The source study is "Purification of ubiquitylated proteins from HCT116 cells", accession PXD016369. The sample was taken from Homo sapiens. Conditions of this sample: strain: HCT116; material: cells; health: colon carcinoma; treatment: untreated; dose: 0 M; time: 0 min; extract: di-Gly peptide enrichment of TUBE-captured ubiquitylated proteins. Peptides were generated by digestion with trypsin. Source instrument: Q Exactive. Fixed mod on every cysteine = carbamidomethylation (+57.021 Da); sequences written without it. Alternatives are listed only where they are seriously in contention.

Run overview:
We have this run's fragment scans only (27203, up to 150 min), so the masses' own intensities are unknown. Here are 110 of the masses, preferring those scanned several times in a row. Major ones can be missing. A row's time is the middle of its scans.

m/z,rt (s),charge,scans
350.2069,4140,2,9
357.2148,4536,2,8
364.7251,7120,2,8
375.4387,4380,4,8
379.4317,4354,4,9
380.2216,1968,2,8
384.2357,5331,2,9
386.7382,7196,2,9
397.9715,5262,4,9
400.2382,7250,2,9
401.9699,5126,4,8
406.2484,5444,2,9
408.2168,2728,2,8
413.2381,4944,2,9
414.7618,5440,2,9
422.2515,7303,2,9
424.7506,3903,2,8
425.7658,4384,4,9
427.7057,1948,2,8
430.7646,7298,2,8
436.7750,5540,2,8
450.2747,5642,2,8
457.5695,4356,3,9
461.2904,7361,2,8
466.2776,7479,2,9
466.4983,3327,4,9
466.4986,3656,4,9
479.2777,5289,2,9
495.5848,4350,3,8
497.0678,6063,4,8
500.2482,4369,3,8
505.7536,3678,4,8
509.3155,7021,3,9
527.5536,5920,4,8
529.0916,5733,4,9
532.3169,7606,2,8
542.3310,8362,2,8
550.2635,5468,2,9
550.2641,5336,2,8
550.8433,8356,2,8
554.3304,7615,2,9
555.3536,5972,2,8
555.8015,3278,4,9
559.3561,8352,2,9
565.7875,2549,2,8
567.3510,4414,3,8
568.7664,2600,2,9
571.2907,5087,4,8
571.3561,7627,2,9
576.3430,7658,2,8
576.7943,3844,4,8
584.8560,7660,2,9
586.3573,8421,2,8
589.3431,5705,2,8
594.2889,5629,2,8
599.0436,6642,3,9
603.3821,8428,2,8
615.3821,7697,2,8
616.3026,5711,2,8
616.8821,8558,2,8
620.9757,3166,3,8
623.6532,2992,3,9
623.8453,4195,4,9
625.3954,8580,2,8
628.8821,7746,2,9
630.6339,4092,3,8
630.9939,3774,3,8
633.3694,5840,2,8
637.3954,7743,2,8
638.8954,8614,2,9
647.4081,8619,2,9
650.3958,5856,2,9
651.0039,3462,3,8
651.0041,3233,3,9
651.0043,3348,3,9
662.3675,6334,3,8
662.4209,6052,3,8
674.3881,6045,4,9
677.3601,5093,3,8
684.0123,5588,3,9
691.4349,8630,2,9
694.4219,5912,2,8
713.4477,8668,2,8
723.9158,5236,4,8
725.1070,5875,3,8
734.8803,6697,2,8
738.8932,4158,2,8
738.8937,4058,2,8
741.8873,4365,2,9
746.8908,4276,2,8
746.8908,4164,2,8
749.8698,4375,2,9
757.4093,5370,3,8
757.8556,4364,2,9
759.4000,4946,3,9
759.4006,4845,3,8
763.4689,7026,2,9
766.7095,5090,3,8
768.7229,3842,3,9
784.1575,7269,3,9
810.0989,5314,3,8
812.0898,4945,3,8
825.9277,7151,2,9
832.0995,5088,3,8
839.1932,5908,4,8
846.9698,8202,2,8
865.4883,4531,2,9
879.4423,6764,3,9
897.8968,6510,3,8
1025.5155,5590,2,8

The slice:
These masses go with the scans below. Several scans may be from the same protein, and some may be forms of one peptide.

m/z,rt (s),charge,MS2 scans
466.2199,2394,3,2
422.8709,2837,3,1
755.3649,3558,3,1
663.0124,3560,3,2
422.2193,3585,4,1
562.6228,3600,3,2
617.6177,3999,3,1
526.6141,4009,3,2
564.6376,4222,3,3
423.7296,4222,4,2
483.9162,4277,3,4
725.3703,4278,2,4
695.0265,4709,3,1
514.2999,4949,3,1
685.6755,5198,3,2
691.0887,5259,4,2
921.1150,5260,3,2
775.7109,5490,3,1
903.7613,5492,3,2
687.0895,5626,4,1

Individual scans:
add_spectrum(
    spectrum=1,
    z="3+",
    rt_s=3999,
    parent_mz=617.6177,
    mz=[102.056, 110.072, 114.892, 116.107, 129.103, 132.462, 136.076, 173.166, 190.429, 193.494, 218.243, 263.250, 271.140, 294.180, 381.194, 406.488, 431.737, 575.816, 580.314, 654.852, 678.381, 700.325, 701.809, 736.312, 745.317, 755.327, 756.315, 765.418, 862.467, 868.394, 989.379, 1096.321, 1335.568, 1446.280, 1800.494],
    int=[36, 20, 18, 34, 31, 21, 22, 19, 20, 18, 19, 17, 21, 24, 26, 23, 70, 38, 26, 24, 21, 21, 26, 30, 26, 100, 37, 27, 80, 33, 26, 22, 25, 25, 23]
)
Candidate: GK(+114.04)SDENEDPSVVGEFK
Conf.: 90%
Source protein: Myoferlin (MYOF, Q9NZM1)
Ion assignments: y8 (862.467); y8^2+ (431.737); imm. E (102.056); y1-H2O (129.103); y7 (765.418); b6 (745.317); b8 (989.379); y2 (294.180); y6 (678.381)

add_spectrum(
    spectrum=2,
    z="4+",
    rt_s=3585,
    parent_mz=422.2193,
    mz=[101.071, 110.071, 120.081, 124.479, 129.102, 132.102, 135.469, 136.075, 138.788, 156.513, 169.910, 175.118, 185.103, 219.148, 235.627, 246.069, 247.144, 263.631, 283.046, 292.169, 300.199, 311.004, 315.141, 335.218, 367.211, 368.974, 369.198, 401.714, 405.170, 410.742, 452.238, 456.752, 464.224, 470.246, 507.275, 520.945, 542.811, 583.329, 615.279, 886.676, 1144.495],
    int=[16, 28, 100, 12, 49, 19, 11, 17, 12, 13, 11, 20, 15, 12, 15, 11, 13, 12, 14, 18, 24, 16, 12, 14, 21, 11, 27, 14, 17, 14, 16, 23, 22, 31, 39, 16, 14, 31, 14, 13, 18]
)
Candidate: QGFPM(+15.99)K(+114.04)QGVLTHGR
Conf.: 90%
Source protein: Small ribosomal subunit protein eS6 (RPS6, P62753)
Ion assignments: imm. F (120.081); y5 (583.329); y4 (470.246); imm. H (110.071); y3 (369.198); y1 (175.118); y5^2+ (292.169); a1 (101.071); y4-H2O (452.238); y4^2+ (235.627); y3^2+ (185.103); y7^3+ (247.144); b3-H2O (315.141)

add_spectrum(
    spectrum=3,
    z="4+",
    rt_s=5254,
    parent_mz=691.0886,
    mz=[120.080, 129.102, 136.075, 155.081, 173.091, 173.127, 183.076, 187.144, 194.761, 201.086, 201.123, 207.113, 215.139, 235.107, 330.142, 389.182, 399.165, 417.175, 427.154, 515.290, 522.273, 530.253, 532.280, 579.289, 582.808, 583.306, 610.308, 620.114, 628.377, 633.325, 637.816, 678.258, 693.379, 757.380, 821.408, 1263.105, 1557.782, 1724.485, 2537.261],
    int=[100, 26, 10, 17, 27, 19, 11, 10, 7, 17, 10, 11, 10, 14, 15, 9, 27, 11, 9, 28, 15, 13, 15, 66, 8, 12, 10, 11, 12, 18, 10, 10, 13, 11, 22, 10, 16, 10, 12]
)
Candidate: EAFSLFDKDGDGTITTK(+114.04)ELGTVM(+15.99)R
Conf.: 90%
Source protein: Calmodulin-1 (CALM1, P0DP23)
Ion assignments: imm. F (120.080); y5 (579.289); y5-CH4SO (515.290); a2 (173.091); y7 (821.408); SL-CO internal (173.127); y10^2+ (633.325); b2 (201.086); b3-H2O (330.142); y4 (522.273); y8^2+ (532.280); FS internal (235.107); b5-H2O (530.253); y6-CH4SO (628.377); y9^2+ iso1 (583.306); b2-H2O (183.076); FS-CO internal (207.113); b4-H2O (417.175); TI-CO internal (187.144); TI internal (215.139); SL internal (201.123); y9^2+ (582.808)

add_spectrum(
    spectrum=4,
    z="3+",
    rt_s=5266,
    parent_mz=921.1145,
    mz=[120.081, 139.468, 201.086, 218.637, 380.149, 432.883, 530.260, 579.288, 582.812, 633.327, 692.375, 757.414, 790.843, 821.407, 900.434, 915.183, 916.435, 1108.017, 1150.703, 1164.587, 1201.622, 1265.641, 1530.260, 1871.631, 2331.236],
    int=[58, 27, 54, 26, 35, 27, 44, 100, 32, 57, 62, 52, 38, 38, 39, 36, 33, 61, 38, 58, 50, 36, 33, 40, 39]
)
Same neutral mass as scan 3, at another charge and at about the same time. The peaks in common include scan 3's b2, y5, y7, y9^2+ and y10^2+.
Candidate: EAFSLFDKDGDGTITTK(+114.04)ELGTVM(+15.99)R
Conf.: 90%
Source protein: Calmodulin-1 (CALM1, P0DP23)
Ion assignments: y5 (579.288); y6 (692.375); y9 (1164.587); imm. F (120.081); y10^2+ (633.327); b2 (201.086); y7-CH4SO (757.414); b5-H2O (530.260); b15-NH3^2+ (790.843); y7 (821.407); y10 (1265.641); y9^2+ (582.812)

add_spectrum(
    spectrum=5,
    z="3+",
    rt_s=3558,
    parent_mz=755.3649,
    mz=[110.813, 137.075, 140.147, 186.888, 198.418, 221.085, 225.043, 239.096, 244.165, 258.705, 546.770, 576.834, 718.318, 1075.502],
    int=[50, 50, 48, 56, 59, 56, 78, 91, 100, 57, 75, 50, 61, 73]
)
Candidate: IK(+114.04)QHLENDPGSNEDTDIPK
Conf.: 60%
Source protein: Thioredoxin-like protein 1 (TXNL1, O43396), if the peptide is right
Ion assignments: y2 (244.165); b8^2+ (546.770); y10 (1075.502)

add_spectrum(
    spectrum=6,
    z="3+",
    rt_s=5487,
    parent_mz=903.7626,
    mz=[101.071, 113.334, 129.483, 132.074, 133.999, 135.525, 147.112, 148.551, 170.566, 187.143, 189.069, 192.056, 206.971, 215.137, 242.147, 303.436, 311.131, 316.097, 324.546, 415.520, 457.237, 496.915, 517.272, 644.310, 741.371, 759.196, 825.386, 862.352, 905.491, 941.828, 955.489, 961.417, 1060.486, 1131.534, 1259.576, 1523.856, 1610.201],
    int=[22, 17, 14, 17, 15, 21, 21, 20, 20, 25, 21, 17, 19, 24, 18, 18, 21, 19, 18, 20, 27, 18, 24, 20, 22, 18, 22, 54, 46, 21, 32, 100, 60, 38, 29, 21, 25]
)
Candidate: DVK(+114.04)QFYDQALQQAVVDDDANNAK
Conf.: 90%
Source protein: CD81 antigen (CD81, P60033)
Ion assignments: y9 (961.417); y10 (1060.486); y8 (862.352); y11 (1131.534); y12 (1259.576); b3 (457.237); y5 (517.272); b13^2+ (825.386); imm. Q (101.071); y1 (147.112)

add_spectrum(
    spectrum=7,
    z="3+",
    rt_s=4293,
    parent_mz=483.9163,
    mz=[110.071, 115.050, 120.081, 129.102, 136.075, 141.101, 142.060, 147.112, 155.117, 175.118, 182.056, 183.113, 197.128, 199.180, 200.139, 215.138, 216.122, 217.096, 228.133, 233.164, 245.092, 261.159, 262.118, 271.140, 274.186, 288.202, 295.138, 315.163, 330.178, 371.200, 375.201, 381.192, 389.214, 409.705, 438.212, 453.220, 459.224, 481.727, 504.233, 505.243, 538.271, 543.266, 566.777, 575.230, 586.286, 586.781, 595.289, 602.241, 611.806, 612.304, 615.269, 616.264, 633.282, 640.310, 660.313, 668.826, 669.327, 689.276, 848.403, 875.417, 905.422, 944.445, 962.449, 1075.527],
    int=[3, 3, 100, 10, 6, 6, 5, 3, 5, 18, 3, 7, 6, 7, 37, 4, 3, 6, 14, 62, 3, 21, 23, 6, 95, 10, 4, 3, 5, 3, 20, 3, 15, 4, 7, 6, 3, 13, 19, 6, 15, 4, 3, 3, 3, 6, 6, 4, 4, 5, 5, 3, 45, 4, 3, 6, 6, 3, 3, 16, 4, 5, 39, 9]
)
Candidate: LFNLSK(+114.04)EDDVR
Conf.: 99%
Source protein: Small ribosomal subunit protein eS6 (RPS6, P62753)
Ion assignments: imm. F (120.081); y2 (274.186); a2 (233.164); y5 (633.282); y7 (962.449); NL-CO internal (200.139); FN internal (262.118); b2 (261.159); b3 (375.201); y1 (175.118); y6 (875.417); y3 (389.214); y8^2+ (538.271); NL internal (228.133); y7^2+ (481.727); y8 (1075.527); y6^2+ (438.212); y10^2+ iso1 (669.327); y9-NH3^2+ (586.781); y9^2+ (595.289); y10^2+ (668.826); y5-H2O (615.269); SK(+114.04) internal (330.178); y7-H2O (944.445); K(+114.04)EDD internal (602.241); y3-H2O (371.200); y10-NH3^2+ (660.313); NLS internal (315.163); y9-H2O^2+ (586.286)

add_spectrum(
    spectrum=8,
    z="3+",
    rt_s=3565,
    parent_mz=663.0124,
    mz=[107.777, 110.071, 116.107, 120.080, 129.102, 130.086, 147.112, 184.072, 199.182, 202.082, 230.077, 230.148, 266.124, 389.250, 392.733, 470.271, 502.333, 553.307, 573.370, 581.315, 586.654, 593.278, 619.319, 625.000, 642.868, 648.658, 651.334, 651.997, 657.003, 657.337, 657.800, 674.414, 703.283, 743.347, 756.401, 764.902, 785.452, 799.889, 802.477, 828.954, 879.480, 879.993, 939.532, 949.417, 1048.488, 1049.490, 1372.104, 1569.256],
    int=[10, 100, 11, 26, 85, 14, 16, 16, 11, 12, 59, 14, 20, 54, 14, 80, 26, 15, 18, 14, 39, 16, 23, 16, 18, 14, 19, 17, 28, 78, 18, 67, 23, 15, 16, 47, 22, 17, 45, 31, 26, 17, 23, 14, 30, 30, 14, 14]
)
Candidate: NDTKEDVFVHQTAIK(+114.04)K
Conf.: 99%
Source protein: Y-box-binding protein 1 (YBX1, P67809) (or a close relative)
Ion assignments: imm. H (110.071); y1-H2O (129.102); y7^2+ (470.271); p-NH3^3+ (657.337); y5 (674.414); b2 (230.077); y2 (389.250); y12^2+ (764.902); y6 (802.477); y14^3+ (586.654); y13^2+ (828.954); b9 (1048.488); b9 iso1 (1049.490); p-H2O^3+ (657.003); imm. F (120.080); y14^2+ (879.480); y3 (502.333); y7 (939.532); b6 (703.283); y6-NH3 (785.452); HQ internal (266.124); y4 (573.370); y10^2+ (642.868); b14^2+ (799.889); y12-NH3^2+ (756.401); y1 (147.112); y15^3+ (625.000); b10^2+ (593.278); b13^2+ (743.347); b8 (949.417); y6-H2O^2+ (392.733); TK internal (230.148); y1-NH3 (130.086); a2 (202.082)

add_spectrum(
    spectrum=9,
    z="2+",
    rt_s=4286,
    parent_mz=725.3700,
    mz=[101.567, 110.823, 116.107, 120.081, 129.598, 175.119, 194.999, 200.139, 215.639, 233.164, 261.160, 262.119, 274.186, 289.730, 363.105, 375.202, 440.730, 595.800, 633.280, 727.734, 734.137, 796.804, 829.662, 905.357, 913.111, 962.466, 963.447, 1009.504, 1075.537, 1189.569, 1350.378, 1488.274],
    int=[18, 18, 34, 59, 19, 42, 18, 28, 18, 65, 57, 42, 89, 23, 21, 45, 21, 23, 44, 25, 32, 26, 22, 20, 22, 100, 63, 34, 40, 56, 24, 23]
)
Same neutral mass as scan 7, in a different charge state and at about the same time. Shared peaks include that scan's b2, b3, y1, y2, y5, y7 and y8.
Candidate: LFNLSK(+114.04)EDDVR
Conf.: 99%
Source protein: Small ribosomal subunit protein eS6 (RPS6, P62753)
Ion assignments: y7 (962.466); y2 (274.186); a2 (233.164); imm. F (120.081); b2 (261.160); y9 (1189.569); b3 (375.202); y5 (633.280); FN internal (262.119); y1 (175.119); y8 (1075.537)

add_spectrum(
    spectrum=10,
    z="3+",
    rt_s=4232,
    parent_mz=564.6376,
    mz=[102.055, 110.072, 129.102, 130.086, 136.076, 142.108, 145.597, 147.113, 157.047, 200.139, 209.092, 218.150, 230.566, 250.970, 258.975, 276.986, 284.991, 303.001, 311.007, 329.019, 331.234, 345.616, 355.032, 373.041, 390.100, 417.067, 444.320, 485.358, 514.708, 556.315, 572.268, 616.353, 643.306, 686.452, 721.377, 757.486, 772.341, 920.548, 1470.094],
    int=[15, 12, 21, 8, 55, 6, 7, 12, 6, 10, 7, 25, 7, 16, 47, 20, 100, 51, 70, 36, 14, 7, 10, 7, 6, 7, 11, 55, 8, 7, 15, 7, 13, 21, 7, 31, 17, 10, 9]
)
Candidate: NKEEAAEYAK(+114.04)LLAK
Conf.: 99%
Source protein: Small ribosomal subunit protein eS6 (RPS6, P62753)
Ion assignments: imm. Y (136.076); y6 (757.486); y2 (218.150); y1-H2O (129.102); y5 (686.452); b7 (772.341); b5 (572.268); imm. E (102.055); y3 (331.234); b6 (643.306); y1 (147.113); y4 (444.320); y7 (920.548); y2-H2O (200.139); y1-NH3 (130.086)

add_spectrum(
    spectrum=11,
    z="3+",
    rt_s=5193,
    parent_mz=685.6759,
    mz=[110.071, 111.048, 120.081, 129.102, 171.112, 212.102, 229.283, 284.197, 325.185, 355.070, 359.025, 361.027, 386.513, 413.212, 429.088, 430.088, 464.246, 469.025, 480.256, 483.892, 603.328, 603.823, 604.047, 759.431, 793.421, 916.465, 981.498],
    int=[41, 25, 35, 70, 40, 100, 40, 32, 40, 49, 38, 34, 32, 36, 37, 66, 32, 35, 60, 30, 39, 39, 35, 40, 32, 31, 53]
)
Candidate: IGIFGQDEDVTSK(+114.04)AFTGR
Conf.: 90%
Source protein: Sarcoplasmic/endoplasmic reticulum calcium ATPase 2 (ATP2A2, P16615)
Ion assignments: y4 (480.256); y8 (981.498); b2 (171.112); imm. F (120.081); y6 (793.421); b3 (284.197)

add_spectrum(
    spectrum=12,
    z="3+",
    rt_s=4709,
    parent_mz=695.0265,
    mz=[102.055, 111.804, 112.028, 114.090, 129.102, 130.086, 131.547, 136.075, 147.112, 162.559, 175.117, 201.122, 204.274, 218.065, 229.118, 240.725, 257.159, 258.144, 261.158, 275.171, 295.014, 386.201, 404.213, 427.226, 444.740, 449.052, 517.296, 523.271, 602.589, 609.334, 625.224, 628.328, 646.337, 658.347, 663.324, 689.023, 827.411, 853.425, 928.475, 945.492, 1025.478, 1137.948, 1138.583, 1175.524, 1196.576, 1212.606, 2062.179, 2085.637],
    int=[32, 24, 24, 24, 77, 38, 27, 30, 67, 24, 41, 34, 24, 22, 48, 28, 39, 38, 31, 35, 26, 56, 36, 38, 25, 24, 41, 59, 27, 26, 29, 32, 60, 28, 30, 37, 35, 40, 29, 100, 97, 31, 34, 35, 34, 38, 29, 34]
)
Candidate: EDLRLPEGDLGK(+114.04)EIEQK
Conf.: 99%
Source protein: Eukaryotic translation initiation factor 5A-1 (EIF5A, P63241) (or a close relative)
Ion assignments: y7 (945.492); b9 (1025.478); y1-H2O (129.102); y1 (147.112); y5 (646.337); y3-H2O (386.201); DL internal (229.118); y4 (517.296); b7 (853.425); y2-H2O (257.159); y10-H2O (1212.606); y1-NH3 (130.086); y2-NH3 (258.144); b7^2+ (427.226); p-H2O^3+ (689.023); y3 (404.213); y2 (275.171); DL-CO internal (201.122); b10 (1138.583); y5-H2O (628.328); a1 (102.055); y7-NH3 (928.475); b5-H2O (609.334); y6^2+ (444.740)

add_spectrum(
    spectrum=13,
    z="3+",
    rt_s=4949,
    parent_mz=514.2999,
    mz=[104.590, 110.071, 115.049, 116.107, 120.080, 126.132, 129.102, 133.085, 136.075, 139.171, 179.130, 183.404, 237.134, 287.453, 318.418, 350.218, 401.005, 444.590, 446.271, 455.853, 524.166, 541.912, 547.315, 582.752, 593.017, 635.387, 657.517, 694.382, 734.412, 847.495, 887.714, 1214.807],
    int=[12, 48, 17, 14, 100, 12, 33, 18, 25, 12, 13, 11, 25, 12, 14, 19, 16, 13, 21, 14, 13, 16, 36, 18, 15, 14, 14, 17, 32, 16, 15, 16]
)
Candidate: VHLVGIDIFTGK(+114.04)K
Conf.: 95%
Source protein: Eukaryotic translation initiation factor 5A-1 (EIF5A, P63241) (or a close relative)
Ion assignments: imm. F (120.080); imm. H (110.071); y4 (547.315); y1-H2O (129.102); b7 (734.412); b2 (237.134); y3 (446.271); b3 (350.218); y5 (694.382); b8 (847.495)

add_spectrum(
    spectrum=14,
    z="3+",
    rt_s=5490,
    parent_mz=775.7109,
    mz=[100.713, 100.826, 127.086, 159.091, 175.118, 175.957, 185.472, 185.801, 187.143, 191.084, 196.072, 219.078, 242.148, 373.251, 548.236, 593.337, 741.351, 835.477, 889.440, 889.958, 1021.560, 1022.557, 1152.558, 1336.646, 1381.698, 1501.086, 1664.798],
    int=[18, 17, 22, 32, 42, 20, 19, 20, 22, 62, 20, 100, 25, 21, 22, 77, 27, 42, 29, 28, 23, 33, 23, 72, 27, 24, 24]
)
Candidate: M(+15.99)ATEVAADALGEEWK(+114.04)GYVVR
Conf.: 90%
Source protein: Small ribosomal subunit protein eS6 (RPS6, P62753)
Ion assignments: b2 (219.078); y5 (593.337); y10 (1336.646); a2 (191.084); y6 (835.477); y1 (175.118); imm. W (159.091); y15^2+ (889.440); VAA internal (242.148); y7 (1021.560); b5 (548.236); y3 (373.251)

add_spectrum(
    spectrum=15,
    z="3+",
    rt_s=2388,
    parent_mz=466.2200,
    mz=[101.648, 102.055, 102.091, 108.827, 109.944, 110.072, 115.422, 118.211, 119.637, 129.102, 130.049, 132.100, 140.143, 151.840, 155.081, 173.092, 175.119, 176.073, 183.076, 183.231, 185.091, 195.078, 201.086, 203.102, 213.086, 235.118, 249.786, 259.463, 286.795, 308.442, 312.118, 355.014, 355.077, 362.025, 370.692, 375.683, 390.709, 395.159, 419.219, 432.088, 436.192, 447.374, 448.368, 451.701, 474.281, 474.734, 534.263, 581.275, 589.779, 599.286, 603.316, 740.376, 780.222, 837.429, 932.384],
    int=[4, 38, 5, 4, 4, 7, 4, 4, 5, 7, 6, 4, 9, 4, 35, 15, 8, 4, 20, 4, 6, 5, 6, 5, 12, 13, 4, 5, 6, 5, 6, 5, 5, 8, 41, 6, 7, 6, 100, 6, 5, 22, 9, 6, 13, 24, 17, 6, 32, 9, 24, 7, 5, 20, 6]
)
Candidate: EAETEPHEGK(+114.04)R
Conf.: 99%
Source protein: Protein BUD31 homolog (BUD31, P41223)
Ion assignments: y6^2+ (419.219); y5^2+ (370.692); a1 (102.055); y9-H2O^2+ (589.779); y7-H2O^2+ (474.734); y4 (603.316); b2-H2O (183.076); y6 (837.429); y8^2+ (534.263); a2 (173.092); PH internal (235.118); y3 (474.281); y1 (175.119); y5 (740.376); imm. H (110.072); b3-H2O (312.118); b2 (201.086)

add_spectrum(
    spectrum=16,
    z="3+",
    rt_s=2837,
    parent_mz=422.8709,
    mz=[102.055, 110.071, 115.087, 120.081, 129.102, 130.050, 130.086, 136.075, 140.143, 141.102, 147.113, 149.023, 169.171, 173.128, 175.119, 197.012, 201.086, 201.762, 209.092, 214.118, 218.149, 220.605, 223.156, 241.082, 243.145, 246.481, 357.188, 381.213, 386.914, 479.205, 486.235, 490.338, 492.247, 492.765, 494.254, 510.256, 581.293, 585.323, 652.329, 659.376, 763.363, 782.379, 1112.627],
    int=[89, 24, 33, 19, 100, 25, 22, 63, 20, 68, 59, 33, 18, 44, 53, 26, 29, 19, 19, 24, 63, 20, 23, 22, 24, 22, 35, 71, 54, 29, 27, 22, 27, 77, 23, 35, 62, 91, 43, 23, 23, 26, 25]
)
Candidate: NK(+114.04)EEAAEYAK
Conf.: 99%
Source protein: Small ribosomal subunit protein eS6 (RPS6, P62753)
Ion assignments: y1-H2O (129.102); imm. E (102.055); y3 (381.213); imm. Y (136.075); y2 (218.149); y5 (581.293); y1 (147.113); y6 (652.329); b2 (357.188); y4 (510.256); b3 (486.235); y4-H2O (492.247); y7-H2O (763.363); y1-NH3 (130.086)

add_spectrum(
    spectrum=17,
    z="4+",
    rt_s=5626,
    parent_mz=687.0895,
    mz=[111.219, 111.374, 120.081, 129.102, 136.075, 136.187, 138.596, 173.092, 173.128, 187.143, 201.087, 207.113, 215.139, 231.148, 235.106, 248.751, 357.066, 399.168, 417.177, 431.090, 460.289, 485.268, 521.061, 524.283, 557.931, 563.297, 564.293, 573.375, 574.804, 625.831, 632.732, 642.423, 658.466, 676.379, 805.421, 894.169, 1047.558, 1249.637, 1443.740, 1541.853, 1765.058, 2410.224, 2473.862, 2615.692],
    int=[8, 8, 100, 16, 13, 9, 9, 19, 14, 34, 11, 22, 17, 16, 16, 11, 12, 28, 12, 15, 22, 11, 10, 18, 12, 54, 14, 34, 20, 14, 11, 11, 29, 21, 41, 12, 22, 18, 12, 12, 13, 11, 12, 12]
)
Against scan 4, this peptide measures about 15.99 Da lighter. Shared peaks include that scan's b2. Shifted by that mass, divided by the ion's charge: that scan's y5 to 563.297, y6 to 676.379, y7 to 805.421, y9^2+ to 574.804.
Candidate: EAFSLFDKDGDGTITTK(+114.04)ELGTVMR
Conf.: 90%
Source protein: Calmodulin-1 (CALM1, P0DP23)
Ion assignments: imm. F (120.081); y5 (563.297); y7 (805.421); TI-CO internal (187.143); y8 (1047.558); FS-CO internal (207.113); y6 (676.379); y9^2+ (574.804); a2 (173.092); y8^2+ (524.283); TI internal (215.139); FS internal (235.106); b4-H2O (417.177); b2 (201.087); K(+114.04)EL internal (485.268)

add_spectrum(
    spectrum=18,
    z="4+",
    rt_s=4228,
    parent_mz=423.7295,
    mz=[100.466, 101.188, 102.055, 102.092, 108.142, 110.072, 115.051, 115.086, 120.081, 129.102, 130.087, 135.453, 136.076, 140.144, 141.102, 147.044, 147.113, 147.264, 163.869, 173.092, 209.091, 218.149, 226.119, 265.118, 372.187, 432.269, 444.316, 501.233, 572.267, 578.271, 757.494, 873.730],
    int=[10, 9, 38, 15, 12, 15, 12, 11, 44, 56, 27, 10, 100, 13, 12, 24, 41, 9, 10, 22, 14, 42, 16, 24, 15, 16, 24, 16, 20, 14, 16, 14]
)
The same neutral mass as scan 10, at another charge and at about the same time. Recurring here: that scan's b5, y1, y2, y4 and y6.
Candidate: NKEEAAEYAK(+114.04)LLAK
Conf.: 99%
Source protein: Small ribosomal subunit protein eS6 (RPS6, P62753)
Ion assignments: imm. Y (136.076); y1-H2O (129.102); y2 (218.149); y1 (147.113); imm. E (102.055); y1-NH3 (130.087); y4 (444.316); b5 (572.267); b2-NH3 (226.119); y6 (757.494); b4 (501.233); b3 (372.187)

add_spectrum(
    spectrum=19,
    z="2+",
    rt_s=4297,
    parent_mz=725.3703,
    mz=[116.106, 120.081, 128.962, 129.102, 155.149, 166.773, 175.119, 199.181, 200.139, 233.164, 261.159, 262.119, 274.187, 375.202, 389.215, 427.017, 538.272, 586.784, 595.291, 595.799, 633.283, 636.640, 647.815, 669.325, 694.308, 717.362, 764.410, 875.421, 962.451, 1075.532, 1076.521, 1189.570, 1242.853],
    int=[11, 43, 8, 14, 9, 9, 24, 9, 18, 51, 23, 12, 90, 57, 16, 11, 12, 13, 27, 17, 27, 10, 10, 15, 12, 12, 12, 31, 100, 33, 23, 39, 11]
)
The same precursor as scan 9 and at about the same time. Recurring here: scan 9's b2, b3, y1, y2, y5, y7, y8 and y9.
Candidate: LFNLSK(+114.04)EDDVR
Conf.: 99%
Source protein: Small ribosomal subunit protein eS6 (RPS6, P62753)
Ion assignments: y7 (962.451); y2 (274.187); b3 (375.202); a2 (233.164); imm. F (120.081); y9 (1189.570); y8 (1075.532); y6 (875.421); y9^2+ (595.291); y5 (633.283); y1 (175.119); b2 (261.159); y3 (389.215); y9-NH3^2+ (586.784); FN internal (262.119); y8^2+ (538.272)

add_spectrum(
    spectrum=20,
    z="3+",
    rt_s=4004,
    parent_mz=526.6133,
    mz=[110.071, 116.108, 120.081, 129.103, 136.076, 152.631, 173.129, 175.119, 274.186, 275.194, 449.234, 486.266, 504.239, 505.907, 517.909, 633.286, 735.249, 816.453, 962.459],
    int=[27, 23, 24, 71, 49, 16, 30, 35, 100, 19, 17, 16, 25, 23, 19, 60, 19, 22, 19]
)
Relative to scan 7, this peptide measures about 128.09 Da heavier. Recurring here: that scan's y1, y2, y5 and y7.
Candidate: KLFNLSK(+114.04)EDDVR
Conf.: 90%
Source protein: Small ribosomal subunit protein eS6 (RPS6, P62753)
Ion assignments: y2 (274.186); y5 (633.286); y1 (175.119); y4 (504.239); imm. F (120.081); y7 (962.459); b4-NH3 (486.266)

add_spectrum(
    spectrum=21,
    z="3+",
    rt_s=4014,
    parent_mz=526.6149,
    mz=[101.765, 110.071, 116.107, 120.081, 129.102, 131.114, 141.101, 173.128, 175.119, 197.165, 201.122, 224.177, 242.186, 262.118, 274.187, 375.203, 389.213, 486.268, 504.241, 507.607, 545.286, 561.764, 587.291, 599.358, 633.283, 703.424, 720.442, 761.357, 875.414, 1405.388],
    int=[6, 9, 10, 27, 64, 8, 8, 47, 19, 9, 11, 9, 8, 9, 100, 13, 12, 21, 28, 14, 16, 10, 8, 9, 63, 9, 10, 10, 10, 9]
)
The same precursor as scan 20 and at about the same time. Recurring here: that scan's y1, y2, y4 and y5.
Candidate: KLFNLSK(+114.04)EDDVR
Conf.: 99%
Source protein: Small ribosomal subunit protein eS6 (RPS6, P62753)
Ion assignments: y2 (274.187); y5 (633.283); LS-CO internal (173.128); y4 (504.241); imm. F (120.081); b4-NH3 (486.268); y1 (175.119); LFN internal (375.203); y3 (389.213); LS internal (201.122); y6 (875.414); b2-H2O (224.177); b5-NH3 (599.358); FN internal (262.118); b2 (242.186)

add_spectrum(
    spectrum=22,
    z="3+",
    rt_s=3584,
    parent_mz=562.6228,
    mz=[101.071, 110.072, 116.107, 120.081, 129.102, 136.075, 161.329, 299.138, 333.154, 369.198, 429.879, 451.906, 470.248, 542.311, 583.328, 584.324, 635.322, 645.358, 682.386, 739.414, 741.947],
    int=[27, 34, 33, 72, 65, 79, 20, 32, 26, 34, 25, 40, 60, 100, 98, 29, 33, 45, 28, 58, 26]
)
Same neutral mass as scan 2, at another charge and at about the same time. Shared peaks include that scan's y3, y4 and y5.
Candidate: QGFPM(+15.99)K(+114.04)QGVLTHGR
Conf.: 90%
Source protein: Small ribosomal subunit protein eS6 (RPS6, P62753)
Ion assignments: y5 (583.328); imm. F (120.081); y4 (470.248); y7 (739.414); y11^3+ (451.906); y3 (369.198); imm. H (110.072); a1 (101.071); b3 (333.154)

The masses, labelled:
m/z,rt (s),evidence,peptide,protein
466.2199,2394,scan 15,EAETEPHEGK(+114.04)R,BUD31
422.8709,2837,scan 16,NK(+114.04)EEAAEYAK,RPS6
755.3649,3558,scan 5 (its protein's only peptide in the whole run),IK(+114.04)QHLENDPGSNEDTDIPK (uncertain),"TXNL1, if the peptide is right (rests on one peptide)"
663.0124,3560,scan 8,NDTKEDVFVHQTAIK(+114.04)K,YBX1 (or a close relative)
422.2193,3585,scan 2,QGFPM(+15.99)K(+114.04)QGVLTHGR,RPS6
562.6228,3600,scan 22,QGFPM(+15.99)K(+114.04)QGVLTHGR,RPS6
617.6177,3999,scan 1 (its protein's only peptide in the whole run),GK(+114.04)SDENEDPSVVGEFK,MYOF (rests on one peptide)
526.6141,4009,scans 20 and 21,KLFNLSK(+114.04)EDDVR,RPS6
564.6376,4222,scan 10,NKEEAAEYAK(+114.04)LLAK,RPS6
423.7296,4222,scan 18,NKEEAAEYAK(+114.04)LLAK,RPS6
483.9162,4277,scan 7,LFNLSK(+114.04)EDDVR,RPS6
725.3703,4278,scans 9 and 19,LFNLSK(+114.04)EDDVR,RPS6
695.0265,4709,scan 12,EDLRLPEGDLGK(+114.04)EIEQK,EIF5A (or a close relative)
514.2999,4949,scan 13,VHLVGIDIFTGK(+114.04)K,EIF5A (or a close relative)
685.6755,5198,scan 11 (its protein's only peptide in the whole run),IGIFGQDEDVTSK(+114.04)AFTGR,ATP2A2 (rests on one peptide)
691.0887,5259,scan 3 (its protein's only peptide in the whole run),EAFSLFDKDGDGTITTK(+114.04)ELGTVM(+15.99)R,CALM1 (rests on one peptide)
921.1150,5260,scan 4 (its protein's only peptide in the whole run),EAFSLFDKDGDGTITTK(+114.04)ELGTVM(+15.99)R,CALM1 (rests on one peptide)
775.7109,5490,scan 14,M(+15.99)ATEVAADALGEEWK(+114.04)GYVVR,RPS6
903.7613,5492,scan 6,DVK(+114.04)QFYDQALQQAVVDDDANNAK,CD81
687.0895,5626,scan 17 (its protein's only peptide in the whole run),EAFSLFDKDGDGTITTK(+114.04)ELGTVMR,CALM1 (rests on one peptide)

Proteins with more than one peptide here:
- Scans 2, 7, 9, 10, 14, 16, 18, 19, 20, 21 and 22: 6 peptides of Small ribosomal subunit protein eS6 (RPS6, P62753). These scans cover residues 32-51, 59-72, 143-154 and 202-215 of its 249 residues.
- Scans 12 and 13: 2 peptides of Eukaryotic translation initiation factor 5A-1 (EIF5A, P63241). These scans cover residues 56-68 and 110-126 of its 154 residues. Each could also come from a close relative.